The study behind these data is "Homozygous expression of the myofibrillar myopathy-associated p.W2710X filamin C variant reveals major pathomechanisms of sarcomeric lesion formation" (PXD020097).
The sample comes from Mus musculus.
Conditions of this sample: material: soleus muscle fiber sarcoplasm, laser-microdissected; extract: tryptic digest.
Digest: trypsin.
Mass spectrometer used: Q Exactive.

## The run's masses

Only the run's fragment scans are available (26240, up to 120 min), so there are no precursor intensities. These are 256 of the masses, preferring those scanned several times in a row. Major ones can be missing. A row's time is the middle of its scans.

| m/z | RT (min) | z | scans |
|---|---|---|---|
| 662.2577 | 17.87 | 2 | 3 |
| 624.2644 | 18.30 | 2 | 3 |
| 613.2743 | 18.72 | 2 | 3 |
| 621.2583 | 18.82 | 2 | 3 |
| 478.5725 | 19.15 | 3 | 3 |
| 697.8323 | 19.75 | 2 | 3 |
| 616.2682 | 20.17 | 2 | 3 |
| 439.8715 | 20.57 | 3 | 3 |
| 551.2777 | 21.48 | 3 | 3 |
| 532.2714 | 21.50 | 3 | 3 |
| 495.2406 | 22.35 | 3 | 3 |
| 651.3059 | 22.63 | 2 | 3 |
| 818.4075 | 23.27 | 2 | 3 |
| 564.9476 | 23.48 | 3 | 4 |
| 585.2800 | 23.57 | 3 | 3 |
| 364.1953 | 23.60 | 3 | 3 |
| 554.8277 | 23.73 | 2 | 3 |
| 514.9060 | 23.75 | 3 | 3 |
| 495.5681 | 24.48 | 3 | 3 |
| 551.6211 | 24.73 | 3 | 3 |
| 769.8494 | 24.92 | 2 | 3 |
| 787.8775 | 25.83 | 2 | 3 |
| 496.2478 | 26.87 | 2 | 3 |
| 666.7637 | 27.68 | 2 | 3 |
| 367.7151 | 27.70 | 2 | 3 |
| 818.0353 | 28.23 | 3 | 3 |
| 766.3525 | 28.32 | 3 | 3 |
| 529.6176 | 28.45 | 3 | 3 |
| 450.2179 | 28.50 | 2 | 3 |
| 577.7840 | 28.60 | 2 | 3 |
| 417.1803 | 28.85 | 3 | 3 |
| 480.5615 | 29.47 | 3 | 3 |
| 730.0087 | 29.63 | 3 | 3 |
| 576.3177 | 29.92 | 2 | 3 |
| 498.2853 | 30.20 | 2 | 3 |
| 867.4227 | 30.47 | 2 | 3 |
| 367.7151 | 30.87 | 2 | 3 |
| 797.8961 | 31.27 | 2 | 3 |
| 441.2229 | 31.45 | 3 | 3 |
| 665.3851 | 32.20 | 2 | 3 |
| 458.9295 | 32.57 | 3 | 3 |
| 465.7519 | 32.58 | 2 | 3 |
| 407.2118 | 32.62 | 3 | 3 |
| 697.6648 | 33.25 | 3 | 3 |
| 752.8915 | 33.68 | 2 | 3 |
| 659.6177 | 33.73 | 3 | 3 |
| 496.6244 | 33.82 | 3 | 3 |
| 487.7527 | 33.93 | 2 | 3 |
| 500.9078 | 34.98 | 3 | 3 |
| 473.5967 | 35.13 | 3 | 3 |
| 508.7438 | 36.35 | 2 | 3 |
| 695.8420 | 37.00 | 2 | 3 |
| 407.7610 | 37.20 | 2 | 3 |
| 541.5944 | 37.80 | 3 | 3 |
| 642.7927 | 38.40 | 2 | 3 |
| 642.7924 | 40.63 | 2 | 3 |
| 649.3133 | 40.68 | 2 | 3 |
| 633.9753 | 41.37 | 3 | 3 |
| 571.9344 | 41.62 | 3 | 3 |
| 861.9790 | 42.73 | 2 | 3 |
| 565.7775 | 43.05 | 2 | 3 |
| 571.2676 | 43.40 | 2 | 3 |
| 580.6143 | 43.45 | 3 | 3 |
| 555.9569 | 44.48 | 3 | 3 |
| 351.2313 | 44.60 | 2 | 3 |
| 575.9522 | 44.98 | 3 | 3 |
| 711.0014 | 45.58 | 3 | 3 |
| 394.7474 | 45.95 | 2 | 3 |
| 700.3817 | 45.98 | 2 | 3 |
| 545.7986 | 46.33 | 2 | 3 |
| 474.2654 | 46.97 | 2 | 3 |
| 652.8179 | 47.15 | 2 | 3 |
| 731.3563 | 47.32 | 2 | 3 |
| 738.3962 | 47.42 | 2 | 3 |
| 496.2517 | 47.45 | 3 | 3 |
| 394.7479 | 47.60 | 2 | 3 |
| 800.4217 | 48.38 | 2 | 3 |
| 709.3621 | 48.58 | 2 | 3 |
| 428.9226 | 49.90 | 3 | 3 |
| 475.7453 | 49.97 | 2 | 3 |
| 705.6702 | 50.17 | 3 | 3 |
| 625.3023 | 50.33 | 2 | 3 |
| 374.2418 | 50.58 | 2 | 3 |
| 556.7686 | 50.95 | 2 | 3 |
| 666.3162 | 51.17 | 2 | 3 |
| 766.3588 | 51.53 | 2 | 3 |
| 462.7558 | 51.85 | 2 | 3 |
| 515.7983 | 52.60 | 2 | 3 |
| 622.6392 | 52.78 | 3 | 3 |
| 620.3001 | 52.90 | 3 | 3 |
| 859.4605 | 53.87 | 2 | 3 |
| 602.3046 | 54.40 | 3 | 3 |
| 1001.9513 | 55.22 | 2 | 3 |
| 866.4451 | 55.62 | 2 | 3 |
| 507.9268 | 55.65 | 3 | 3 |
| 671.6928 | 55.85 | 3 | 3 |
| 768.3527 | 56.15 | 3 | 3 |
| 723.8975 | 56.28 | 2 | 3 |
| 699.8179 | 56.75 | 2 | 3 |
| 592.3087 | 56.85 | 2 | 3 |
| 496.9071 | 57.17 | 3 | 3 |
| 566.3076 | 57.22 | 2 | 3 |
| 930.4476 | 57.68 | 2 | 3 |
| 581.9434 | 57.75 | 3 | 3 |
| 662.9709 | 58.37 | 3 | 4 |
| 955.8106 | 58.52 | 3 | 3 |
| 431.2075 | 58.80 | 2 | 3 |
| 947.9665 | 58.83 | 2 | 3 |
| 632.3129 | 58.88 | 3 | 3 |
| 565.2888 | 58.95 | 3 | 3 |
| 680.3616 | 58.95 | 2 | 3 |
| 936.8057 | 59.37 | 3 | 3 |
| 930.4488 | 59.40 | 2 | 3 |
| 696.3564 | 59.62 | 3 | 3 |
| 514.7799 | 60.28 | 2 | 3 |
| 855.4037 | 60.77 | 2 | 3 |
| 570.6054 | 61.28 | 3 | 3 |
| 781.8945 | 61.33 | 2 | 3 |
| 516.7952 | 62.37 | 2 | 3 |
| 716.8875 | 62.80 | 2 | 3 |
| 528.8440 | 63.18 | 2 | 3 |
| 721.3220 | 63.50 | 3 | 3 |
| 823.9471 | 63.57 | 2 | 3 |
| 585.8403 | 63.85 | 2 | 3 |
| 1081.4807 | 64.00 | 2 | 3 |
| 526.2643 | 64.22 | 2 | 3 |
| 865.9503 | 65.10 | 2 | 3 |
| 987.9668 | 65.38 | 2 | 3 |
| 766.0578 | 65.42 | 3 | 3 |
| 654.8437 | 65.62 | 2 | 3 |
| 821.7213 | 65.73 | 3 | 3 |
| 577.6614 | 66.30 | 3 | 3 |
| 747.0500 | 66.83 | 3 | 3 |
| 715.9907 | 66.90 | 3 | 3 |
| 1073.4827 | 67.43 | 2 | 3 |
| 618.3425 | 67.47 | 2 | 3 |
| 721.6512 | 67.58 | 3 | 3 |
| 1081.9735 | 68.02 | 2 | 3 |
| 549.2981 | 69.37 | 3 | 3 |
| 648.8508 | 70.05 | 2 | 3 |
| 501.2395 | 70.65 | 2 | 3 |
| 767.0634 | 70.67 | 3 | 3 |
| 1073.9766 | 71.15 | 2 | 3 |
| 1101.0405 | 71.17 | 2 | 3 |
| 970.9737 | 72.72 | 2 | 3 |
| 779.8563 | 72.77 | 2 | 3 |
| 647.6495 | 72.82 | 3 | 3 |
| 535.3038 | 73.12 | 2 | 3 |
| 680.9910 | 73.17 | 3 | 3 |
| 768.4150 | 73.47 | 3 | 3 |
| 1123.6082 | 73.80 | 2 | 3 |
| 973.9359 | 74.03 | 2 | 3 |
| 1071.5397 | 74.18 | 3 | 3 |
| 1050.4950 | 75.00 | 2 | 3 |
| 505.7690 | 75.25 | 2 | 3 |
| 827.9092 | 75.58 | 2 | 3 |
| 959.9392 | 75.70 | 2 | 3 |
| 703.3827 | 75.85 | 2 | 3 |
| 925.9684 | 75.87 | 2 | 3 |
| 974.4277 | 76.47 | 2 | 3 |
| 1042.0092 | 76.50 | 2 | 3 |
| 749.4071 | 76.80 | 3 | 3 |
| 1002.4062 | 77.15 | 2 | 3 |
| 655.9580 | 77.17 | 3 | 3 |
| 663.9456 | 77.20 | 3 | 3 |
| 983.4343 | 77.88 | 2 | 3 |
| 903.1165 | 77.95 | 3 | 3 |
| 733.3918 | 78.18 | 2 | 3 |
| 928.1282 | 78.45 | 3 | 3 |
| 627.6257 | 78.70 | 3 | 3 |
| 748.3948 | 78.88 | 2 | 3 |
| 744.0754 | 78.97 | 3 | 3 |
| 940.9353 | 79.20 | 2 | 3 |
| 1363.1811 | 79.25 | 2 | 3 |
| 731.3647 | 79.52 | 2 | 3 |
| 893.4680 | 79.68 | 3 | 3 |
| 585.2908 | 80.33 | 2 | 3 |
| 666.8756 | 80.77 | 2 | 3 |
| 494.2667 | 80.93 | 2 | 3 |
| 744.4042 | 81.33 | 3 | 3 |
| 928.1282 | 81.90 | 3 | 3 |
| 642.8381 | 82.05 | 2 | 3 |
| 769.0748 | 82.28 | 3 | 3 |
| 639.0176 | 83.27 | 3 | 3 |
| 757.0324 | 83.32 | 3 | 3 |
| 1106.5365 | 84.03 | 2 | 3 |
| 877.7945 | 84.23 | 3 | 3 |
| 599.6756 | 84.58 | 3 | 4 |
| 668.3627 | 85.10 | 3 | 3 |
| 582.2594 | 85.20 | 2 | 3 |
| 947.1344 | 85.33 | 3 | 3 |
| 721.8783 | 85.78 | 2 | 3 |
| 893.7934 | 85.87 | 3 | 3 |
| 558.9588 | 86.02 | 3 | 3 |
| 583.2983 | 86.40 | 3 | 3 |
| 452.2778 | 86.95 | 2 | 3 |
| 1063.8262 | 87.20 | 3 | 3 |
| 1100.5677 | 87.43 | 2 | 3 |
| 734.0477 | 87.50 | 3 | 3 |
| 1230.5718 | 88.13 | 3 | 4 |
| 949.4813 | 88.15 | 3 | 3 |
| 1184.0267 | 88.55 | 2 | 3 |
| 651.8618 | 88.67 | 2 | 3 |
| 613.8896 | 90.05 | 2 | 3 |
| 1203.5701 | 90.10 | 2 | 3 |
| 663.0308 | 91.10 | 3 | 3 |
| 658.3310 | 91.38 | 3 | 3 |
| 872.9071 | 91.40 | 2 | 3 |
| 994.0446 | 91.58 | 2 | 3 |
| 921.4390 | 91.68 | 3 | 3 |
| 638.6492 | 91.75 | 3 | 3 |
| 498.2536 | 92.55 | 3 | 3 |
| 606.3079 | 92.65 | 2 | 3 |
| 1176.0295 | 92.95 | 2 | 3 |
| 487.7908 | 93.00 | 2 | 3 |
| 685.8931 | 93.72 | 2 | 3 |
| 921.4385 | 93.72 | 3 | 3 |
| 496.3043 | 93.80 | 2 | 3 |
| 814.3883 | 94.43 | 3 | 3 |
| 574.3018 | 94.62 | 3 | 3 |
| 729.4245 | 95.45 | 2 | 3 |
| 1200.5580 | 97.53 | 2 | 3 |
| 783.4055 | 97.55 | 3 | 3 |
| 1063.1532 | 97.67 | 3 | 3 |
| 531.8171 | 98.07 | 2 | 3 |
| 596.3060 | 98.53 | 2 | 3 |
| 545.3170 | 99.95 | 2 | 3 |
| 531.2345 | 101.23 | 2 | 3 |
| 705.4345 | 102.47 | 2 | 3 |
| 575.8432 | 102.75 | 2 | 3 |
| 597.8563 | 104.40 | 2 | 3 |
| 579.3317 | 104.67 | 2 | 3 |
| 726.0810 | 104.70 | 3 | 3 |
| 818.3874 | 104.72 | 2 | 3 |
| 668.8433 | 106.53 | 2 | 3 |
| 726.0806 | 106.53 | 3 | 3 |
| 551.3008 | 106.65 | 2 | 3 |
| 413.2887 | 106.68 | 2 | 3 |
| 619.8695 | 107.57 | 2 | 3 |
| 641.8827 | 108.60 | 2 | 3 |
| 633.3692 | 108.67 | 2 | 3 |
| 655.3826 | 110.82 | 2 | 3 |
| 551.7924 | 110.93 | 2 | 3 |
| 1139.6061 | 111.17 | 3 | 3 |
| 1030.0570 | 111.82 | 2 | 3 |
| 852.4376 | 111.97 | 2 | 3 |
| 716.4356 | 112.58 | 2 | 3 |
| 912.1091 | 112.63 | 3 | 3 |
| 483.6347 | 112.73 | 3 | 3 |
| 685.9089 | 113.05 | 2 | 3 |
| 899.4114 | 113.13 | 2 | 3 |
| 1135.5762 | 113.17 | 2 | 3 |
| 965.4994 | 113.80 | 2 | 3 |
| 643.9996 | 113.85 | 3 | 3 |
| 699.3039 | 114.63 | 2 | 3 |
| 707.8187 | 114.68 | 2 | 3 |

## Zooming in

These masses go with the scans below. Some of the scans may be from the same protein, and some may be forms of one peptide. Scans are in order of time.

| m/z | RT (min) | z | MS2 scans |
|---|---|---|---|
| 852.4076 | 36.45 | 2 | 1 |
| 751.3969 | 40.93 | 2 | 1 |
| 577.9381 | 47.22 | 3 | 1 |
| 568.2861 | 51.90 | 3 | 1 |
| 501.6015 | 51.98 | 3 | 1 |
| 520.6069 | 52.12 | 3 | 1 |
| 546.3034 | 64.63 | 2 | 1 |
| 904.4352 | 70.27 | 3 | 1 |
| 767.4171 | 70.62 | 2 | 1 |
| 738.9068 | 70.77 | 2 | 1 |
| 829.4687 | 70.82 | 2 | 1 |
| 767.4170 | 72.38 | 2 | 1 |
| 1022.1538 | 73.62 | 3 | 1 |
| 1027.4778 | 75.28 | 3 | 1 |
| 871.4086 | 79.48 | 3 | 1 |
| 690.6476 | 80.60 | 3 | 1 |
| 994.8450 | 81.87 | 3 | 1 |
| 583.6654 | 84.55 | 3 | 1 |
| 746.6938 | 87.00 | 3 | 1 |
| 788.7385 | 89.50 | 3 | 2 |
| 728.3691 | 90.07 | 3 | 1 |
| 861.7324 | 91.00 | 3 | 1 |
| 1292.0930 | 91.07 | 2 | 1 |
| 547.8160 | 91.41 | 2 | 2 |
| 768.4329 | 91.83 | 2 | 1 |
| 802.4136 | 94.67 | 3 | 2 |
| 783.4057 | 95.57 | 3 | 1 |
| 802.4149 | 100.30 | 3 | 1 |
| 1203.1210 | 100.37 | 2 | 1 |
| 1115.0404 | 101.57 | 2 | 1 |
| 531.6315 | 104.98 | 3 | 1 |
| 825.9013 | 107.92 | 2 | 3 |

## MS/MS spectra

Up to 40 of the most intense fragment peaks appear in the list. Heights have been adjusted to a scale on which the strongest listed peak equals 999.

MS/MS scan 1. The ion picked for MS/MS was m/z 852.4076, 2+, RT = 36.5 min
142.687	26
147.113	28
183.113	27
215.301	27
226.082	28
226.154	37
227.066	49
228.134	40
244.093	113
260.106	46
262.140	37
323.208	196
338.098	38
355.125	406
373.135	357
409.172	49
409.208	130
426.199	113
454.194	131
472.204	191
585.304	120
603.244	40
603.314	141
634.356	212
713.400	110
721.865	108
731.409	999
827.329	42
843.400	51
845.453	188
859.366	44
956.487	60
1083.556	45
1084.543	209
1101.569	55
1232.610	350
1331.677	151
Peaks accounted for: 147.113 = y1+, 262.140 = y2+, 409.208 = y3+, 634.356 = y5+, 731.409 = y6+, 845.453 = y7+, 1101.569 = y9+, 1232.610 = y10+, 1331.677 = y11+, 373.135 = b3+, 472.204 = b4+, 603.244 = b5+, 859.366 = b7+, 713.400 = y6-H2O+, 956.487 = y8-NH3+, 1083.556 = y9-H2O+, 1084.543 = y9-NH3+, 721.865 = y12-NH3++, 227.066 = b2-H2O+, 355.125 = b3-H2O+, 454.194 = b4-H2O+, 843.400 = parent-H2O++, 226.154 = PK internal, 228.134 = QV internal, 244.093 = DQ internal, 260.106 = MQ internal, 323.208 = PPK internal, 585.304 = PPKFD internal
Peptide: EDQVMQQNPPKFDK
Assignment confidence: firm
Protein: Myosin-7 (Myh7, Q91Z83) (or a close relative)

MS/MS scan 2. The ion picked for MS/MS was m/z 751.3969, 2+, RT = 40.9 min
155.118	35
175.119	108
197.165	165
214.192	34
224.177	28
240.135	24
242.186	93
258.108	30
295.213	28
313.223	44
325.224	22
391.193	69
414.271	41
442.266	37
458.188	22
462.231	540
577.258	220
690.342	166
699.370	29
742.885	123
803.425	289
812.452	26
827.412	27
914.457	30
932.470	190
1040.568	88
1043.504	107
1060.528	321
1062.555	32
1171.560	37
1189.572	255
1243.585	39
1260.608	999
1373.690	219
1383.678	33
Peaks accounted for: 175.119 = y1+, 391.193 = y3+, 462.231 = y4+, 577.258 = y5+, 690.342 = y6+, 803.425 = y7+, 932.470 = y8+, 1060.528 = y9+, 1189.572 = y10+, 1260.608 = y11+, 1373.690 = y12+, 242.186 = b2+, 313.223 = b3+, 442.266 = b4+, 699.370 = b6+, 812.452 = b7+, 1040.568 = b9+, 914.457 = y8-H2O+, 1043.504 = y9-NH3+, 1171.560 = y10-H2O+, 1243.585 = y11-NH3+, 224.177 = b2-H2O+, 295.213 = b3-H2O+, 214.192 = a2+, 414.271 = a4+, 742.885 = parent-NH3++, 258.108 = EQ internal, 458.188 = AEQE internal
Peptide: KIAEQELLDASER
Assignment confidence: firm
Protein: Myosin-2 (Myh2, G3UW82) (or a close relative)

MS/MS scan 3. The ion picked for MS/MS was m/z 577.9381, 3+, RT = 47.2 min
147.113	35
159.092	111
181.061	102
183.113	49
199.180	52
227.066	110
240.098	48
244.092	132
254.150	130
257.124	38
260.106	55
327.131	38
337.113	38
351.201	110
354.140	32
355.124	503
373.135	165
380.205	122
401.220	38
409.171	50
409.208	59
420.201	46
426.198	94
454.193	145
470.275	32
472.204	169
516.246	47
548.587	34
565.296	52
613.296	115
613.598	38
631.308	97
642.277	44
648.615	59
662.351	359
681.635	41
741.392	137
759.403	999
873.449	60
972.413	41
Against scan 1, the neutral mass is about 27.99 Da heavier. Shared peaks include scan 1's b3+, b4+, y1+ and y3+. Moved by the same mass: that scan's y5+ to 662.351, y6+ to 759.403, y7+ to 873.449.
Peaks accounted for: 147.113 = y1+, 409.208 = y3+, 565.296 = y4+, 662.351 = y5+, 759.403 = y6+, 380.205 = y6++, 873.449 = y7+, 373.135 = b3+, 472.204 = b4+, 741.392 = y6-H2O+, 227.066 = b2-H2O+, 355.124 = b3-H2O+, 454.193 = b4-H2O+, 244.092 = DQ internal, 254.150 = PK[Formyl] internal, 257.124 = QQ internal, 260.106 = MQ internal, 351.201 = PPK[Formyl] internal, 401.220 = PK[Formyl]F internal, 516.246 = PK[Formyl]FD internal, 613.296 = PPK[Formyl]FD internal
Peptide: EDQVMQQNPPK[Formyl]FDK
Assignment confidence: good
Protein: Myosin-7 (Myh7, Q91Z83) (or a close relative)

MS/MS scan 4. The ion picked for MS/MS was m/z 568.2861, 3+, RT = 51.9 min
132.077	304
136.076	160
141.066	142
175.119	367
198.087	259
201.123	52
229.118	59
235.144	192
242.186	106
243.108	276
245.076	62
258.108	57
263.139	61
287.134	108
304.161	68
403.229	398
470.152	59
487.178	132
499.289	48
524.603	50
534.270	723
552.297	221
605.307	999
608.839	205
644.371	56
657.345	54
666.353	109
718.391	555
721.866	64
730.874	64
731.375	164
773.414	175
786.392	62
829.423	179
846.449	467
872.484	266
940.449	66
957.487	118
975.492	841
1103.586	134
Peaks accounted for: 175.119 = y1+, 304.161 = y2+, 403.229 = y3+, 534.270 = y4+, 605.307 = y5+, 718.391 = y6+, 846.449 = y7+, 975.492 = y8+, 1103.586 = y9+, 552.297 = y9++, 608.839 = y10++, 666.353 = y11++, 730.874 = y12++, 243.108 = b2+, 487.178 = b4+, 287.134 = y2-NH3+, 829.423 = y7-NH3+, 957.487 = y8-H2O+, 657.345 = y11-H2O++, 721.866 = y12-H2O++, 786.392 = y13-NH3++, 470.152 = b4-NH3+, 201.123 = DL-CO internal, 229.118 = DL internal, 242.186 = LK internal, 245.076 = ED internal, 258.108 = QE internal, 499.289 = LKEQ internal
Peptide: [Carbamidomethyl]-GQEDLKEQLAMVER
Assignment confidence: fair
Protein: Myosin-2 (Myh2, G3UW82) (or a close relative), if the peptide is right

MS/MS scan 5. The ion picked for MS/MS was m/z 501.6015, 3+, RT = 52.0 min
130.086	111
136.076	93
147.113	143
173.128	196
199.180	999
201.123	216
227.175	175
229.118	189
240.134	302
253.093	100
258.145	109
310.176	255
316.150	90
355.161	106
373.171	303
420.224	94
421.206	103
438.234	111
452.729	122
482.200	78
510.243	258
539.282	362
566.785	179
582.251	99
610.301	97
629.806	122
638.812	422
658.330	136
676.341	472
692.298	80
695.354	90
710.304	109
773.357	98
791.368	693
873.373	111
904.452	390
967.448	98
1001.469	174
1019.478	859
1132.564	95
Peaks accounted for: 147.113 = y1+, 310.176 = y2+, 438.234 = y3+, 539.282 = y4+, 676.341 = y5+, 791.368 = y6+, 904.452 = y7+, 452.729 = y7++, 1019.478 = y8+, 510.243 = y8++, 1132.564 = y9+, 566.785 = y9++, 610.301 = y10++, 638.812 = y11++, 695.354 = y12++, 227.175 = b2+, 130.086 = y1-NH3+, 420.224 = y3-H2O+, 421.206 = y3-NH3+, 658.330 = y5-H2O+, 773.357 = y6-H2O+, 1001.469 = y8-H2O+, 629.806 = y11-H2O++, 199.180 = a2+, 173.128 = SI-CO internal, 201.123 = SI internal, 229.118 = ID internal, 240.134 = LGS-H2O internal, 253.093 = DH internal, 258.145 = LGS internal, 316.150 = SID internal, 373.171 = GSID internal, 482.200 = DHTQ internal, 136.076 = immonium Y
Peptide: LLGSIDIDHTQYK
Assignment confidence: firm
Protein: Myosin-2 (Myh2, G3UW82) (or a close relative)

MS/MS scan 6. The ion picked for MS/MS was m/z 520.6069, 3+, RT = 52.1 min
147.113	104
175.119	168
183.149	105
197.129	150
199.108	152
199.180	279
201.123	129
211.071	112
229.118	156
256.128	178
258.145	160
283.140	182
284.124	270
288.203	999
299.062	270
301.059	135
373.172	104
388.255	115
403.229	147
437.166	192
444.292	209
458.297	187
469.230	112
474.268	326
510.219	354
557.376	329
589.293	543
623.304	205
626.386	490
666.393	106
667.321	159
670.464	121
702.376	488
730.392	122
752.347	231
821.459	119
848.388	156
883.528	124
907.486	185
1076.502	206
Peaks accounted for: 147.113 = y1+, 848.388 = y6+, 1076.502 = y8+, 667.321 = y11++, 199.180 = a2+
Peptide: LLGSIDIDH[Carbamidomethyl]TQYK
Assignment confidence: speculative
Protein: Myosin-2 (Myh2, G3UW82) (or a close relative), if the peptide is right

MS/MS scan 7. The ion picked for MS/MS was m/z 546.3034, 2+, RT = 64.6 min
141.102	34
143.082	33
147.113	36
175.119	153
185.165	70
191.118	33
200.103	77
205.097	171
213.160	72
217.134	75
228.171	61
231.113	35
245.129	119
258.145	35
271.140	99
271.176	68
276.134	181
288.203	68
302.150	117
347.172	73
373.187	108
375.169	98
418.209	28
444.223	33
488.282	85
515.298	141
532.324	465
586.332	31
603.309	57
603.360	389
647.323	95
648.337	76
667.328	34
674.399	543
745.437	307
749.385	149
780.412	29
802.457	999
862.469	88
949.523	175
Peaks accounted for: 175.119 = y1+, 288.203 = y2+, 532.324 = y4+, 603.360 = y5+, 674.399 = y6+, 745.437 = y7+, 802.457 = y8+, 949.523 = y9+, 143.082 = b2+, 347.172 = b4+, 418.209 = b5+, 271.176 = y2-NH3+, 515.298 = y4-NH3+, 586.332 = y5-NH3+, 200.103 = GAA internal, 205.097 = FG internal, 217.134 = PF-CO internal, 245.129 = PF internal, 271.140 = GAAA internal, 276.134 = AFG internal
Peptide: AAFGAAAPFLR
Assignment confidence: firm
Protein: Myosin-7 (Myh7, Q91Z83)

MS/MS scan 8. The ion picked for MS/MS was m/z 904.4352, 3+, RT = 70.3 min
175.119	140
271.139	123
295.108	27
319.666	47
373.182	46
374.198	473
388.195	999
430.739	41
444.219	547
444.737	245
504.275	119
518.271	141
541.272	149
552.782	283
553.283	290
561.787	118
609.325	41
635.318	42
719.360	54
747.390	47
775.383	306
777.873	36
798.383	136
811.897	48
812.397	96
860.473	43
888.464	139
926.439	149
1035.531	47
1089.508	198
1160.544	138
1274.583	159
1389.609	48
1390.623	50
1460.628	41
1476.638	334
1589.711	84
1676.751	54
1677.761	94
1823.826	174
Peaks accounted for: 175.119 = y1+, 504.275 = y4+, 635.318 = y5+, 798.383 = y6+, 926.439 = y7+, 1089.508 = y8+, 1160.544 = y9+, 1274.583 = y10+, 1389.609 = y11+, 1476.638 = y12+, 1589.711 = y13+, 1676.751 = y14+, 1823.826 = y15+, 373.182 = b3+, 444.219 = b4+, 541.272 = b5+, 271.139 = b5++, 319.666 = b6++, 775.383 = b7+, 388.195 = b7++, 888.464 = b8+, 444.737 = b8++, 1035.531 = b9+, 518.271 = b9++, 561.787 = b10++, 719.360 = b13++, 811.897 = b15++, 552.782 = b10-H2O++, 609.325 = b11-H2O++, 747.390 = a7+, 860.473 = a8+, 295.108 = YM internal, 553.283 = b10-H2O++ 13C, 1390.623 = y11+ 13C, 1677.761 = y14+ 13C
Peptide: RSEAPPHIFSISDNAYQYMLTDR
Assignment confidence: firm
Protein: Myosin-7 (Myh7, Q91Z83) (or a close relative)

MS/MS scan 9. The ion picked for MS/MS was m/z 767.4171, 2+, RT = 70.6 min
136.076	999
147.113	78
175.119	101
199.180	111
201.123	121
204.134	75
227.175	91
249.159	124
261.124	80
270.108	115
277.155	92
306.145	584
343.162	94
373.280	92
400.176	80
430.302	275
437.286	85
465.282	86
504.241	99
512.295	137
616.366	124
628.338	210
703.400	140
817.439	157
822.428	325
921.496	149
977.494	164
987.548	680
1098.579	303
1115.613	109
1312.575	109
Peaks accounted for: 147.113 = y1+, 373.280 = y3+, 616.366 = y5+, 703.400 = y6+, 817.439 = y7+, 987.548 = y9+, 1115.613 = y10+, 306.145 = b3+, 1098.579 = y10-NH3+, 199.180 = LL-CO internal, 227.175 = LL internal, 249.159 = YL-CO internal, 277.155 = YL internal, 136.076 = immonium Y
Peptide: AAYLQGLNSAD[Carbamidomethyl]LLK
Assignment confidence: tentative
Not ruled out: AAYLQGLNSADLLK[Carbamidomethyl] (speculative)
Same sequence; the site is what is uncertain.
Protein: Myosin-2 (Myh2, G3UW82), if the peptide is right

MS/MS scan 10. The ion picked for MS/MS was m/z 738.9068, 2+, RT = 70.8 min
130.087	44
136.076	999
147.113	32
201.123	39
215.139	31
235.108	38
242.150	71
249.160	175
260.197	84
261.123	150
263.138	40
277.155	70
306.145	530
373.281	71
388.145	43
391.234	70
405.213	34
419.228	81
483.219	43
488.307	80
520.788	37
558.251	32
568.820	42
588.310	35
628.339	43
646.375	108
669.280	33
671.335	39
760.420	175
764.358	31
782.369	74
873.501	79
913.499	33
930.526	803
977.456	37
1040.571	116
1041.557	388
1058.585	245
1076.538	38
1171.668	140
Peaks accounted for: 147.113 = y1+, 260.197 = y2+, 373.281 = y3+, 488.307 = y4+, 646.375 = y6+, 760.420 = y7+, 873.501 = y8+, 930.526 = y9+, 1058.585 = y10+, 1171.668 = y11+, 306.145 = b3+, 419.228 = b4+, 130.087 = y1-NH3+, 913.499 = y9-NH3+, 1040.571 = y10-H2O+, 1041.557 = y10-NH3+, 520.788 = y10-H2O++, 391.234 = a4+, 235.108 = AY internal, 242.150 = LQ internal, 249.160 = YL-CO internal, 277.155 = YL internal, 388.145 = NSAD internal, 405.213 = YLQ internal, 136.076 = immonium Y
Peptide: AAYLQGLNSADLLK
Assignment confidence: firm
Protein: Myosin-2 (Myh2, G3UW82)

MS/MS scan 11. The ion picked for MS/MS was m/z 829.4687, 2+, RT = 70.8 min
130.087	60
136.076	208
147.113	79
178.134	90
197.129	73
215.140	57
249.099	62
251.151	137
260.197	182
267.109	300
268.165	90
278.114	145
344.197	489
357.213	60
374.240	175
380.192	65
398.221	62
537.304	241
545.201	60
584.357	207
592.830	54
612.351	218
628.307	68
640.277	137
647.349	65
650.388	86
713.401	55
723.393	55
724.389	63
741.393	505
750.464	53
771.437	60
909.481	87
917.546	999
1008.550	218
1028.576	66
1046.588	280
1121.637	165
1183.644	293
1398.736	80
Peaks accounted for: 147.113 = y1+, 260.197 = y2+, 374.240 = y3+, 537.304 = y4+, 650.388 = y5+, 917.546 = y8+, 1046.588 = y9+, 1183.644 = y10+, 215.140 = b2+, 612.351 = b5+, 741.393 = b6+, 909.481 = b8+, 1008.550 = b9+, 1121.637 = b10+, 1398.736 = b12+, 130.087 = y1-NH3+, 357.213 = y3-NH3+, 1028.576 = y9-H2O+, 713.401 = y12-H2O++, 197.129 = b2-H2O+, 344.197 = b3-H2O+, 584.357 = a5+, 249.099 = HE-H2O internal, 251.151 = LH internal, 267.109 = HE internal, 268.165 = PAV internal, 278.114 = YN internal, 380.192 = LHE internal, 398.221 = FLH internal, 136.076 = immonium Y
Peptide: LTFLHEPAVLYNLK
Assignment confidence: firm
Protein: Myosin-7 (Myh7, Q91Z83) (or a close relative)

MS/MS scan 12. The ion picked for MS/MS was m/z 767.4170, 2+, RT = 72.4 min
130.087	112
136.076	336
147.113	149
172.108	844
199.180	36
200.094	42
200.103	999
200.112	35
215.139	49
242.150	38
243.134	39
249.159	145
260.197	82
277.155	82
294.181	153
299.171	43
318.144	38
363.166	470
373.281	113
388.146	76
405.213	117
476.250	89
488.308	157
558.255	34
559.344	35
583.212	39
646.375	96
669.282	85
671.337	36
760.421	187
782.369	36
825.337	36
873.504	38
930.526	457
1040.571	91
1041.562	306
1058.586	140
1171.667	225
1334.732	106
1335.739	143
Compared with scan 10, the neutral mass is about 57.02 Da heavier. Recurring here: scan 10's y3+, y4+, y6+, y7+, y8+, y9+, y10+ and y11+. Moved by the same mass: scan 10's b3+ to 363.166, b4+ to 476.250.
Peaks accounted for: 147.113 = y1+, 260.197 = y2+, 373.281 = y3+, 488.308 = y4+, 559.344 = y5+, 646.375 = y6+, 760.421 = y7+, 873.504 = y8+, 930.526 = y9+, 1058.586 = y10+, 1171.667 = y11+, 1334.732 = y12+, 200.103 = b2+, 363.166 = b3+, 476.250 = b4+, 130.087 = y1-NH3+, 1040.571 = y10-H2O+, 1041.562 = y10-NH3+, 172.108 = a2+, 242.150 = LQ internal, 249.159 = YL-CO internal, 277.155 = YL internal, 299.171 = LQG internal, 388.146 = NSAD internal, 405.213 = YLQ internal, 136.076 = immonium Y, 1335.739 = y12+ 13C
Peptide: [Carbamidomethyl]-AAYLQGLNSADLLK
Assignment confidence: fair
Protein: Myosin-2 (Myh2, G3UW82), if the peptide is right

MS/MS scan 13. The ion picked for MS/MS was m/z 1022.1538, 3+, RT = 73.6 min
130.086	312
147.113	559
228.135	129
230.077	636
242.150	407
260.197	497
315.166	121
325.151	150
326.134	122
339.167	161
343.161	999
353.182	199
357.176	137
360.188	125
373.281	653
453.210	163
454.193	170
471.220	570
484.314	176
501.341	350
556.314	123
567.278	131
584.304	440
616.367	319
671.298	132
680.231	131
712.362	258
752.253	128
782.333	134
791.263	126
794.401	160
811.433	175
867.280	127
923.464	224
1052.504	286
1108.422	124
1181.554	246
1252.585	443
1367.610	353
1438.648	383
Peaks accounted for: 147.113 = y1+, 260.197 = y2+, 373.281 = y3+, 360.188 = y6++, 230.077 = b2+, 343.161 = b3+, 471.220 = b4+, 584.304 = b5+, 712.362 = b6+, 811.433 = b7+, 130.086 = y1-NH3+, 325.151 = b3-H2O+, 326.134 = b3-NH3+, 453.210 = b4-H2O+, 454.193 = b4-NH3+, 794.401 = b7-NH3+, 315.166 = a3+, 228.135 = QV internal, 242.150 = LQ internal, 357.176 = DLQ internal
Peptide: NDLQLQVQSETENLMDAEERC[Carbamidomethyl]EGLIK picked at isotope +2
Assignment confidence: good
Protein: a variant or close relative of Myosin-7 (Myh7, Q91Z83)

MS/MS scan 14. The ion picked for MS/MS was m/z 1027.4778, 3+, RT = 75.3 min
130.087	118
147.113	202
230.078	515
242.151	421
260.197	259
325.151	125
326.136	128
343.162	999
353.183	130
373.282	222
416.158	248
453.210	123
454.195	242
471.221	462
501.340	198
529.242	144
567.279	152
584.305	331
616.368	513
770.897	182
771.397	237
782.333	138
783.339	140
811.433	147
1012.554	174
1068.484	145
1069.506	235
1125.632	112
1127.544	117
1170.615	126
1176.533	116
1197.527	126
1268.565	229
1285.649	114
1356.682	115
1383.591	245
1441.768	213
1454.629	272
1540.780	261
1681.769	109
Peaks accounted for: 147.113 = y1+, 260.197 = y2+, 373.282 = y3+, 230.078 = b2+, 343.162 = b3+, 471.221 = b4+, 584.305 = b5+, 811.433 = b7+, 130.087 = y1-NH3+, 325.151 = b3-H2O+, 326.136 = b3-NH3+, 453.210 = b4-H2O+, 454.195 = b4-NH3+, 242.151 = LQ internal
Peptide: NDLQLQVQSETEN[Deamidated]LM[Oxidation]DAEERC[Carbamidomethyl]EGLIK picked at isotope +1
Assignment confidence: fair
Not ruled out: NDLQLQVQ[Deamidated]SETENLM[Oxidation]DAEERC[Carbamidomethyl]EGLIK picked at isotope +1 (speculative)
Protein: a variant or close relative of Myosin-7 (Myh7, Q91Z83)

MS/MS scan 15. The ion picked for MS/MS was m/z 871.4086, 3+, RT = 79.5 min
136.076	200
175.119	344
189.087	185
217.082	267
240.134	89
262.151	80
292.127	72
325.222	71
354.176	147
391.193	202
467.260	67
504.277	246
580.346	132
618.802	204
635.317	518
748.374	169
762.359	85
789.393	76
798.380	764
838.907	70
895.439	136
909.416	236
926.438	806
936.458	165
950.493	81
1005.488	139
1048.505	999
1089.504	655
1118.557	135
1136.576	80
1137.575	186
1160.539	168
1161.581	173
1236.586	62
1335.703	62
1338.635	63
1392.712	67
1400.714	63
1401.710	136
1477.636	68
Compared with scan 8, this peptide measures about 99.08 Da lighter. The peaks in common include scan 8's y1+, y4+, y5+, y6+, y7+, y8+ and y9+. Moved by the same mass, divided by the ion's charge: that scan's b8+ to 789.393 (b7+ here), b9+ to 936.458 (b8+ here), b15++ to 762.359 (b14++ here).
Peaks accounted for: 175.119 = y1+, 391.193 = y3+, 504.277 = y4+, 635.317 = y5+, 798.380 = y6+, 926.438 = y7+, 1089.504 = y8+, 1160.539 = y9+, 217.082 = b2+, 789.393 = b7+, 936.458 = b8+, 1136.576 = b10+, 1338.635 = b12+, 762.359 = b14++, 909.416 = y7-NH3+, 1118.557 = b10-H2O+, 189.087 = a2+, 292.127 = YQ internal, 136.076 = immonium Y
Peptide: SEAPPH[Carbamidomethyl]IFSISDNAYQYMLTDR
Assignment confidence: fair
Protein: Myosin-7 (Myh7, Q91Z83) (or a close relative), if the peptide is right

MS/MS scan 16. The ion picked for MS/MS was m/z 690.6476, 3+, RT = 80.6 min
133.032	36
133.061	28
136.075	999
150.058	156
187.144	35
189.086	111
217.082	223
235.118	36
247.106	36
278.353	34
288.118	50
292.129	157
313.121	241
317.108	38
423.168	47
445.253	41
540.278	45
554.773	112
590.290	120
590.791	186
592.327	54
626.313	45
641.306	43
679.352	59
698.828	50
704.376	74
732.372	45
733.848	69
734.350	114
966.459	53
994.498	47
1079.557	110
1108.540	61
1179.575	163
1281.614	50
Peaks accounted for: 150.058 = y1+, 313.121 = y2+, 217.082 = b2+, 288.118 = b3+, 732.372 = b7+, 966.459 = b9+, 1079.557 = b10+, 540.278 = b10++, 1281.614 = b12+, 641.306 = b12++, 733.848 = b14++, 423.168 = y3-H2O+, 189.086 = a2+, 704.376 = a7+, 235.118 = PH internal, 292.129 = YQ internal, 317.108 = SDN internal, 445.253 = PPHI internal, 592.327 = PPHIF internal, 679.352 = PPHIFS internal, 136.075 = immonium Y, 734.350 = b14++ 13C
Peptide: SEAPPHIFSISDNAYQYM
Assignment confidence: firm
Protein: Myosin-7 (Myh7, Q91Z83) (or a close relative)

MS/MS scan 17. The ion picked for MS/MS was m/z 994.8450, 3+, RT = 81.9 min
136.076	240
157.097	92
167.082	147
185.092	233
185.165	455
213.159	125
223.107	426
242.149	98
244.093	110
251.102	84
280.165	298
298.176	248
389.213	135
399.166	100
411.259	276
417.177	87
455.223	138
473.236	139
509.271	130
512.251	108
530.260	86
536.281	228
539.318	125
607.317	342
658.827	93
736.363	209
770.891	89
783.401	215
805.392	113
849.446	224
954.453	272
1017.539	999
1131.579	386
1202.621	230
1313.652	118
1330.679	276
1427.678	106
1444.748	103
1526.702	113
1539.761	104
Peaks accounted for: 389.213 = y4+, 536.281 = y5+, 607.317 = y6+, 736.363 = y7+, 849.446 = y8+, 1017.539 = y10+, 509.271 = y10++, 1131.579 = y11+, 1202.621 = y12+, 1330.679 = y13+, 473.236 = b4+, 783.401 = b7+, 1539.761 = b14+, 1313.652 = y13-NH3+, 455.223 = b4-H2O+, 242.149 = QI internal, 244.093 = DQ internal
Peptide: KDQTPGK[Formyl]GTLEDQIIQANPALEAFGNAK
Assignment confidence: tentative
Protein: Myosin-7 (Myh7, Q91Z83), if the peptide is right

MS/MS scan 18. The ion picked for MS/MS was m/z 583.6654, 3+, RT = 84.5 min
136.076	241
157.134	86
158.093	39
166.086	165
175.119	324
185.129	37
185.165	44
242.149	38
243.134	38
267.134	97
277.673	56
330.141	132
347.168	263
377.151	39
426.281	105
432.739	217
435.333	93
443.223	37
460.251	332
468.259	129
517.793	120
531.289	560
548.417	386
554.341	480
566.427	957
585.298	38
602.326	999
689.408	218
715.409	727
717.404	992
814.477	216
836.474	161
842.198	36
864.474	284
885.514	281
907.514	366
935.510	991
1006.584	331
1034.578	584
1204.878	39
Peaks accounted for: 175.119 = y1+, 347.168 = y3+, 460.251 = y4+, 531.289 = y5+, 602.326 = y6+, 715.409 = y7+, 814.477 = y8+, 885.514 = y9+, 426.281 = b3+, 554.341 = b4+, 277.673 = b4++, 717.404 = b5+, 864.474 = b6+, 432.739 = b6++, 935.510 = b7+, 468.259 = b7++, 1034.578 = b8+, 517.793 = b8++, 158.093 = y1-NH3+, 330.141 = y3-NH3+, 443.223 = y4-NH3+, 585.298 = y6-NH3+, 689.408 = a5+, 836.474 = a6+, 907.514 = a7+, 1006.584 = a8+, 157.134 = IA-CO internal, 185.129 = IA internal, 242.149 = IQ internal, 136.076 = immonium Y
Peptide: [Carbamidomethyl]-RVIQYFAVIAAIGDR
Assignment confidence: fair
Protein: Myosin-7 (Myh7, Q91Z83), if the peptide is right

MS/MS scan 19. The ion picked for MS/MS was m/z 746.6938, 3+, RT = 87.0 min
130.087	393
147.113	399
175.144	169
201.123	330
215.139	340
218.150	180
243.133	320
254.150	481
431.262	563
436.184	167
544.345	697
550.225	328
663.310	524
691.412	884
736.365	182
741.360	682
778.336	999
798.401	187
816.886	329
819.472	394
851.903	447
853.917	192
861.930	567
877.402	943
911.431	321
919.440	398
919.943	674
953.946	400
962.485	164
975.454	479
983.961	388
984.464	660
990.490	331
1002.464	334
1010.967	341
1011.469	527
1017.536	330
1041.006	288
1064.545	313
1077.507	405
Peaks accounted for: none made
Peptide: unknown

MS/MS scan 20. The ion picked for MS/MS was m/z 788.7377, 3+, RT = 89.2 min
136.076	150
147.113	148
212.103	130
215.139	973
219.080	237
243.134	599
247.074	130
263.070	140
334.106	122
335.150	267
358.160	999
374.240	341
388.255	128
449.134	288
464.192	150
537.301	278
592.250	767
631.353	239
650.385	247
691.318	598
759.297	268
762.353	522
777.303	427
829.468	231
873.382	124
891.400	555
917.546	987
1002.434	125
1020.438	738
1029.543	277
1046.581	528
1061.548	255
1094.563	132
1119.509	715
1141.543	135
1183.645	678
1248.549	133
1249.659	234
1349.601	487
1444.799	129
Relative to scan 11, the neutral mass is about 706.27 Da heavier. Recurring here: scan 11's y1+, y3+, y4+, y5+, y8+, y9+ and y10+.
Peaks accounted for: 147.113 = y1+, 374.240 = y3+, 537.301 = y4+, 650.385 = y5+, 917.546 = y8+, 1046.581 = y9+, 1183.645 = y10+, 829.468 = y14++, 1061.548 = y18++, 243.134 = b2+, 358.160 = b3+, 1029.543 = y18-CH4SO++, 215.139 = a2+, 219.080 = AM[Oxidation] internal, 247.074 = DM internal, 136.076 = immonium Y
Peptide: IEDMAM[Oxidation]LTFLHEPAVLYNLK
Assignment confidence: fair
Not ruled out: IEDM[Oxidation]AMLTFLHEPAVLYNLK (speculative)
Same sequence; the site is what is uncertain.
Protein: Myosin-7 (Myh7, Q91Z83) (or a close relative)
Further peaks fit a co-eluting peptide: M[Oxidation]DADLSQLQTEVEEAVQEC[Carbamidomethyl]R (3+, m/z 789.69): 263.070 = b2+, 334.106 = b3+, 335.150 = y2+, 449.134 = b4+, 464.192 = y3+, 592.250 = y4+, 691.318 = y5+, 762.353 = y6+, 777.303 = b7+, 891.400 = y7+, 1020.438 = y8+, 1119.509 = y9+, 1248.549 = y10+, 1349.601 = y11+

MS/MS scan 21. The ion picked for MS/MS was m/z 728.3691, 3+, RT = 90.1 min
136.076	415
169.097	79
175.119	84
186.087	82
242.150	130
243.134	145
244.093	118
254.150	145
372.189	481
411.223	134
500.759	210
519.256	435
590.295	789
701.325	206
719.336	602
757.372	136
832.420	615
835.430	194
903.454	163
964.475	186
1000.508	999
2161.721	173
Peaks accounted for: 372.189 = y4+, 519.256 = y5+, 590.295 = y6+, 719.336 = y7+, 832.420 = y8+, 903.454 = y9+, 1000.508 = y10+, 500.759 = y10++, 757.372 = b7+, 701.325 = y7-H2O+, 254.150 = b3-H2O+, 169.097 = PA internal, 186.087 = AN internal, 242.150 = QI internal, 243.134 = LE internal, 244.093 = DQ internal, 411.223 = PALE internal
Peptide: GTLEDQIIQANPALEAFGN[Ammonia-loss]AK
Assignment confidence: tentative
Protein: Myosin-7 (Myh7, Q91Z83) (or a close relative), if the peptide is right

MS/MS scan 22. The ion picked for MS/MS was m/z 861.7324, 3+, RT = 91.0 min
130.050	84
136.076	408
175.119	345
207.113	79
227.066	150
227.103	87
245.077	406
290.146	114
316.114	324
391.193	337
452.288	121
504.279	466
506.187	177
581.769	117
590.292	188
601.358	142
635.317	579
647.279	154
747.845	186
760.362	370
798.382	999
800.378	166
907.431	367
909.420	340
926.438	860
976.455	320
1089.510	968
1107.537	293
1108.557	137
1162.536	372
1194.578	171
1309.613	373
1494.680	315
Peaks accounted for: 175.119 = y1+, 290.146 = y2+, 391.193 = y3+, 504.279 = y4+, 635.317 = y5+, 798.382 = y6+, 926.438 = y7+, 1089.510 = y8+, 245.077 = b2+, 316.114 = b3+, 647.279 = b6+, 760.362 = b7+, 907.431 = b8+, 1107.537 = b10+, 1194.578 = b11+, 1309.613 = b12+, 1494.680 = b14+, 747.845 = b14++, 909.420 = y7-NH3+, 227.066 = b2-H2O+, 976.455 = b9-H2O+, 136.076 = immonium Y
Peptide: [Formyl]-SEAPPHIFSISDNAYQYMLTDR
Assignment confidence: tentative
Not ruled out: S[Formyl]EAPPHIFSISDNAYQYMLTDR (tentative)
Same sequence; the site is what is uncertain.
Protein: Myosin-7 (Myh7, Q91Z83) (or a close relative)

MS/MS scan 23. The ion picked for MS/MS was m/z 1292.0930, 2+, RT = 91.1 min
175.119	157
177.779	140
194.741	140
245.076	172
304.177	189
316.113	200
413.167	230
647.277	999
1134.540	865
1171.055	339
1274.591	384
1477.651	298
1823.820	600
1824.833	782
Peaks accounted for: 175.119 = y1+, 1274.591 = y10+, 1823.820 = y15+, 1134.540 = y19++, 245.076 = b2+, 316.113 = b3+, 413.167 = b4+, 647.277 = b6+, 1477.651 = b14-NH3+, 1824.833 = y15+ 13C
Peptide: [Formyl]-SEAPPHIFSISDNAYQYMLTDR
Assignment confidence: speculative
Not ruled out: S[Formyl]EAPPHIFSISDNAYQYMLTDR (speculative)
Same sequence; the site is what is uncertain.
Protein: Myosin-7 (Myh7, Q91Z83) (or a close relative), if the peptide is right

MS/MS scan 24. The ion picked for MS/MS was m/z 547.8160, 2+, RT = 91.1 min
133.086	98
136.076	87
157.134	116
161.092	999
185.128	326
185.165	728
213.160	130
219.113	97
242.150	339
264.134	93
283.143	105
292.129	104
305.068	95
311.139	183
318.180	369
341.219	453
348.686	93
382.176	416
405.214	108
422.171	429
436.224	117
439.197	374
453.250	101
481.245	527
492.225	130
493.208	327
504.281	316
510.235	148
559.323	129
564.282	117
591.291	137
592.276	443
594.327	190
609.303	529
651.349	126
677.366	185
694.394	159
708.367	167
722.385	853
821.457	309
Peaks accounted for: 161.092 = y2+, 213.160 = b2+, 341.219 = b3+, 504.281 = b4+, 651.349 = b5+, 722.385 = b6+, 821.457 = b7+, 185.165 = a2+, 694.394 = a6+, 318.180 = FAV internal, 382.176 = YFA internal, 405.214 = IQY internal, 439.197 = QYF internal, 481.245 = YFAV internal, 510.235 = QYFA internal, 136.076 = immonium Y
Peptide: VIQYFAVIAA
Assignment confidence: firm
Protein: Myosin-7 (Myh7, Q91Z83)

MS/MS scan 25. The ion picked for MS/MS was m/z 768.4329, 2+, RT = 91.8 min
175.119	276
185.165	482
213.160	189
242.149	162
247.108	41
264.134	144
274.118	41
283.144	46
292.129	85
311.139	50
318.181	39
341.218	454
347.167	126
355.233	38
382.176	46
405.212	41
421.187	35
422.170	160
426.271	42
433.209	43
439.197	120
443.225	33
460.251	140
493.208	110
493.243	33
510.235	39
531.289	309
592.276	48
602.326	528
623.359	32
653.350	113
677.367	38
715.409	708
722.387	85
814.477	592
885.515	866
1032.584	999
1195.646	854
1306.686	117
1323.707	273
Against scan 24, this peptide measures about 441.23 Da heavier. Recurring here: scan 24's b2+, b3+ and b6+. Moved by the same mass: that scan's y2+ to 602.326 (y6+ here).
Peaks accounted for: 175.119 = y1+, 347.167 = y3+, 460.251 = y4+, 531.289 = y5+, 602.326 = y6+, 715.409 = y7+, 814.477 = y8+, 885.515 = y9+, 1032.584 = y10+, 1195.646 = y11+, 1323.707 = y12+, 213.160 = b2+, 341.218 = b3+, 722.387 = b6+, 443.225 = y4-NH3+, 1306.686 = y12-NH3+, 653.350 = y12-H2O++, 185.165 = a2+, 242.149 = IQ internal, 264.134 = QY-CO internal, 283.144 = YF-CO internal, 292.129 = QY internal, 311.139 = YF internal, 318.181 = FAV internal, 355.233 = AVIA internal, 382.176 = YFA internal, 405.212 = IQY internal, 439.197 = QYF internal, 510.235 = QYFA internal
Peptide: VIQYFAVIAAIGDR
Assignment confidence: firm
Protein: Myosin-7 (Myh7, Q91Z83)

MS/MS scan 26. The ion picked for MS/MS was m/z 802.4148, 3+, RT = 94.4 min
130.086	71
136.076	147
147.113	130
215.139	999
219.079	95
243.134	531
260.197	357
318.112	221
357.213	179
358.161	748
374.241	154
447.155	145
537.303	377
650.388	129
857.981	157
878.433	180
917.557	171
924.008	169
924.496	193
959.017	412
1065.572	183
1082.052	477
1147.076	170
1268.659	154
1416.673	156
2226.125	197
Compared with scan 11, this peptide measures about 747.30 Da heavier. Recurring here: scan 11's y1+, y2+, y3+, y4+ and y5+.
Peaks accounted for: 147.113 = y1+, 260.197 = y2+, 374.241 = y3+, 537.303 = y4+, 650.388 = y5+, 857.981 = y14++, 959.017 = y16++, 1082.052 = y18++, 243.134 = b2+, 358.161 = b3+, 878.433 = b15++, 130.086 = y1-NH3+, 357.213 = y3-NH3+, 215.139 = a2+, 318.112 = DMA internal, 447.155 = EDMA internal, 136.076 = immonium Y
Peptide: IEDMAMLTFLH[Carbamidomethyl]EPAVLYNLK
Assignment confidence: tentative
Not ruled out: IEDMAMLTFLHE[Carbamidomethyl]PAVLYNLK (speculative)
Same sequence; the site is what is uncertain.
Protein: Myosin-7 (Myh7, Q91Z83) (or a close relative), if the peptide is right

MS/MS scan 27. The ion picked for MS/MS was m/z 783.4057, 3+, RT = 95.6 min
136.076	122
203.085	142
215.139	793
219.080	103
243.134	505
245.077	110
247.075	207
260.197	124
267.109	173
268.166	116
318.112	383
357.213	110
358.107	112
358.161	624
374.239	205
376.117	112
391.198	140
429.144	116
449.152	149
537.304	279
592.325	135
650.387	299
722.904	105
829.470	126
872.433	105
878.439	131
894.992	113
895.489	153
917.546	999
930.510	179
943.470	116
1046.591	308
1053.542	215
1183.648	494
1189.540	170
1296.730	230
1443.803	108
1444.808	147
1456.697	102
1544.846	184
Relative to scan 11, this peptide measures about 690.27 Da heavier. Shared peaks include scan 11's y2+, y3+, y4+, y5+, y8+, y9+ and y10+.
Peaks accounted for: 260.197 = y2+, 374.239 = y3+, 537.304 = y4+, 650.387 = y5+, 917.546 = y8+, 1046.591 = y9+, 1183.648 = y10+, 592.325 = y10++, 1296.730 = y11+, 1443.803 = y12+, 1544.846 = y13+, 829.470 = y14++, 894.992 = y15++, 930.510 = y16++, 1053.542 = y18++, 243.134 = b2+, 358.161 = b3+, 357.213 = y3-NH3+, 215.139 = a2+, 203.085 = MA internal, 219.080 = DM-CO internal, 245.077 = ED internal, 247.075 = DM internal, 267.109 = HE internal, 268.166 = PAV internal, 318.112 = DMA internal, 358.107 = EDM-H2O internal, 376.117 = EDM internal, 391.198 = LYN internal, 449.152 = DMAM internal, 136.076 = immonium Y, 895.489 = y15++ 13C, 1444.808 = y12+ 13C
Peptide: IEDMAMLTFLHEPAVLYNLK
Assignment confidence: firm
Protein: Myosin-7 (Myh7, Q91Z83) (or a close relative)

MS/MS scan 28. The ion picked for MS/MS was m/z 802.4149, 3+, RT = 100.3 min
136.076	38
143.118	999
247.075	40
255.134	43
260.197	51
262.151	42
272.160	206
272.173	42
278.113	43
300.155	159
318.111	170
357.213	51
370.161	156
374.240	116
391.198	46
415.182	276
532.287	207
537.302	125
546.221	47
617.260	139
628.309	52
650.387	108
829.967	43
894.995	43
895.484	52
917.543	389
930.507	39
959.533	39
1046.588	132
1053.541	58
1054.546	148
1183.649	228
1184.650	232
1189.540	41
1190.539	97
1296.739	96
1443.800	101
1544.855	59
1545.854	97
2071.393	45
Compared with scan 27, the neutral mass is about 57.03 Da heavier. The peaks in common include that scan's y9+, y10+, y11+, y12+, y13+, y15++, y16++ and y18++. Shifted by that mass: scan 27's b2+ to 300.155, b3+ to 415.182.
Peaks accounted for: 260.197 = y2+, 374.240 = y3+, 537.302 = y4+, 650.387 = y5+, 917.543 = y8+, 1046.588 = y9+, 1183.649 = y10+, 1296.739 = y11+, 1443.800 = y12+, 1544.855 = y13+, 894.995 = y15++, 930.507 = y16++, 1053.541 = y18++, 300.155 = b2+, 415.182 = b3+, 546.221 = b4+, 617.260 = b5+, 357.213 = y3-NH3+, 143.118 = a1+, 272.160 = a2+, 247.075 = DM internal, 278.113 = YN internal, 318.111 = DMA internal, 391.198 = LYN internal, 136.076 = immonium Y, 1184.650 = y10+ 13C, 1545.854 = y13+ 13C
Peptide: [Carbamidomethyl]-IEDMAMLTFLHEPAVLYNLK
Assignment confidence: fair
Not ruled out: IE[Carbamidomethyl]DMAMLTFLHEPAVLYNLK (speculative)
Same sequence; the site is what is uncertain.
Protein: Myosin-7 (Myh7, Q91Z83) (or a close relative), if the peptide is right

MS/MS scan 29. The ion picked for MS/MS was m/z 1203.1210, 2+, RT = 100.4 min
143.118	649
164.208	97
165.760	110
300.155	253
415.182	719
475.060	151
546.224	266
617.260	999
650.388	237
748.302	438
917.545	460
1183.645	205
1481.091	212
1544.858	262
Peaks accounted for: 650.388 = y5+, 917.545 = y8+, 1183.645 = y10+, 1544.858 = y13+, 300.155 = b2+, 415.182 = b3+, 546.224 = b4+, 617.260 = b5+, 748.302 = b6+, 143.118 = a1+
Peptide: [Carbamidomethyl]-IEDMAMLTFLHEPAVLYNLK
Assignment confidence: tentative
Protein: Myosin-7 (Myh7, Q91Z83) (or a close relative), if the peptide is right

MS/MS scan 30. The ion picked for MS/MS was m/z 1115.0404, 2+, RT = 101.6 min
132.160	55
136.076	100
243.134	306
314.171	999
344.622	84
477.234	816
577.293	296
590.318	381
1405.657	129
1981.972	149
Peaks accounted for: 577.293 = y7+, 1405.657 = y16+, 243.134 = b2+, 314.171 = b3+, 477.234 = b4+, 590.318 = b5+, 136.076 = immonium Y
Peptide: [Formyl]-TLAYLFSGAQTAEAEASSGGAAK
Assignment confidence: tentative
Protein: Myosin-2 (Myh2, G3UW82), if the peptide is right

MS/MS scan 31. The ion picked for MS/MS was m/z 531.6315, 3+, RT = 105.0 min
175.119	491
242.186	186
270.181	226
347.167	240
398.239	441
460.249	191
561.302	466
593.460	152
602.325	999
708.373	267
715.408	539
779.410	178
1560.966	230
Against scan 25, this peptide measures about 57.02 Da heavier. Shared peaks include scan 25's y1+, y3+, y4+, y6+ and y7+. Shifted by that mass: scan 25's b2+ to 270.181, b3+ to 398.239, b6+ to 779.410.
Peaks accounted for: 175.119 = y1+, 347.167 = y3+, 460.249 = y4+, 602.325 = y6+, 715.408 = y7+, 270.181 = b2+, 398.239 = b3+, 561.302 = b4+, 708.373 = b5+, 779.410 = b6+, 242.186 = a2+
Peptide: [Carbamidomethyl]-VIQYFAVIAAIGDR
Assignment confidence: fair
Protein: Myosin-7 (Myh7, Q91Z83), if the peptide is right

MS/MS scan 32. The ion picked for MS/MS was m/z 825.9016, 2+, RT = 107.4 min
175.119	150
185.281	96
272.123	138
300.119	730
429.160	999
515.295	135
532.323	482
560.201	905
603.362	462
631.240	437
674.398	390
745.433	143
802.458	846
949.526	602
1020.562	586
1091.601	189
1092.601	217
Relative to scan 7, this peptide measures about 559.20 Da heavier. Recurring here: that scan's y1+, y4+, y5+, y6+, y7+, y8+ and y9+.
Peaks accounted for: 175.119 = y1+, 532.323 = y4+, 603.362 = y5+, 674.398 = y6+, 745.433 = y7+, 802.458 = y8+, 949.526 = y9+, 1020.562 = y10+, 1091.601 = y11+, 300.119 = b3+, 429.160 = b4+, 560.201 = b5+, 631.240 = b6+, 515.295 = y4-NH3+, 272.123 = a3+, 1092.601 = y11+ 13C
Peptide: [Acetyl]-ADAEMAAFGAAAPFLR
Assignment confidence: firm
Protein: Myosin-7 (Myh7, Q91Z83)

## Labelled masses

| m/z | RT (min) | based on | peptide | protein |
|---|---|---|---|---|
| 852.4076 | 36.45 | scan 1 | EDQVMQQNPPKFDK | Myh7 (or a close relative) |
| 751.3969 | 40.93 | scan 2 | KIAEQELLDASER | Myh2 (or a close relative) |
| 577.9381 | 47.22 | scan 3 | EDQVMQQNPPK[Formyl]FDK | Myh7 (or a close relative) |
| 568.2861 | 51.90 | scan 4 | [Carbamidomethyl]-GQEDLKEQLAMVER (uncertain) | Myh2 (or a close relative), if the peptide is right |
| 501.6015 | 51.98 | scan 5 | LLGSIDIDHTQYK | Myh2 (or a close relative) |
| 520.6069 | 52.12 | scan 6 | LLGSIDIDH[Carbamidomethyl]TQYK (only a guess) | Myh2 (or a close relative), if the peptide is right |
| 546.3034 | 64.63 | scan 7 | AAFGAAAPFLR | Myh7 |
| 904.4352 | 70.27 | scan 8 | RSEAPPHIFSISDNAYQYMLTDR | Myh7 (or a close relative) |
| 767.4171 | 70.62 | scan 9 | AAYLQGLNSAD[Carbamidomethyl]LLK (uncertain) | Myh2, if the peptide is right |
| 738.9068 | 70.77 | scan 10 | AAYLQGLNSADLLK | Myh2 |
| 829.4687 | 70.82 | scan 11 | LTFLHEPAVLYNLK | Myh7 (or a close relative) |
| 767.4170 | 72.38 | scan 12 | [Carbamidomethyl]-AAYLQGLNSADLLK (uncertain) | Myh2, if the peptide is right |
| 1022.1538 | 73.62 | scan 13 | NDLQLQVQSETENLMDAEERC[Carbamidomethyl]EGLIK picked at isotope +2 | a variant or close relative of Myh7 |
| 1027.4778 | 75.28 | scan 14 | NDLQLQVQSETEN[Deamidated]LM[Oxidation]DAEERC[Carbamidomethyl]EGLIK picked at isotope +1 (uncertain) | a variant or close relative of Myh7 |
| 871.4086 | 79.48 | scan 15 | SEAPPH[Carbamidomethyl]IFSISDNAYQYMLTDR (uncertain) | Myh7 (or a close relative), if the peptide is right |
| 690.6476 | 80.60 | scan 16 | SEAPPHIFSISDNAYQYM | Myh7 (or a close relative) |
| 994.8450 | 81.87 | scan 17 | KDQTPGK[Formyl]GTLEDQIIQANPALEAFGNAK (only a guess) | Myh7, if the peptide is right |
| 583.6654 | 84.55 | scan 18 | [Carbamidomethyl]-RVIQYFAVIAAIGDR (uncertain) | Myh7, if the peptide is right |
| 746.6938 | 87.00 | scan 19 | unknown | - |
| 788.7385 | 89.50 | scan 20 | IEDMAM[Oxidation]LTFLHEPAVLYNLK (site uncertain) | Myh7 (or a close relative) |
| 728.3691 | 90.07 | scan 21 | GTLEDQIIQANPALEAFGN[Ammonia-loss]AK (only a guess) | Myh7 (or a close relative), if the peptide is right |
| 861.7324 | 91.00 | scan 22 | [Formyl]-SEAPPHIFSISDNAYQYMLTDR (site uncertain) | Myh7 (or a close relative) |
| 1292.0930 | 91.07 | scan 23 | [Formyl]-SEAPPHIFSISDNAYQYMLTDR (only a guess) | Myh7 (or a close relative), if the peptide is right |
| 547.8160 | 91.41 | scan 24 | VIQYFAVIAA | Myh7 |
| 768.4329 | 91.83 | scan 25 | VIQYFAVIAAIGDR | Myh7 |
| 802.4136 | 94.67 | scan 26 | IEDMAMLTFLH[Carbamidomethyl]EPAVLYNLK (uncertain) | Myh7 (or a close relative), if the peptide is right |
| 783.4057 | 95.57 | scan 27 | IEDMAMLTFLHEPAVLYNLK | Myh7 (or a close relative) |
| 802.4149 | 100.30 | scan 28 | [Carbamidomethyl]-IEDMAMLTFLHEPAVLYNLK (uncertain) | Myh7 (or a close relative), if the peptide is right |
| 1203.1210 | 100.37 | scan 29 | [Carbamidomethyl]-IEDMAMLTFLHEPAVLYNLK (only a guess) | Myh7 (or a close relative), if the peptide is right |
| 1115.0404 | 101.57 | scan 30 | [Formyl]-TLAYLFSGAQTAEAEASSGGAAK (only a guess) | Myh2, if the peptide is right |
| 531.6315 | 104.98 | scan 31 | [Carbamidomethyl]-VIQYFAVIAAIGDR (uncertain) | Myh7, if the peptide is right |
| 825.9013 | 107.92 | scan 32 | [Acetyl]-ADAEMAAFGAAAPFLR | Myh7 |

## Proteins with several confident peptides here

- Scans 1, 3, 7, 8, 11, 13, 14, 16, 20, 22, 24, 25, 27 and 32: 11 peptides of Myosin-7 (Myh7, Q91Z83) or of its close relatives. Scans 15, 17, 18, 21, 23, 26, 28, 29 and 31 may belong here too.
- Scans 2, 5 and 10: 3 peptides of Myosin-2 (Myh2, G3UW82). These scans cover residues 387-400, 752-764 and 1707-1719 of its 1942 residues. 2 of the peptides could also come from a close relative. Scans 4, 6, 9, 12 and 30 may belong here too.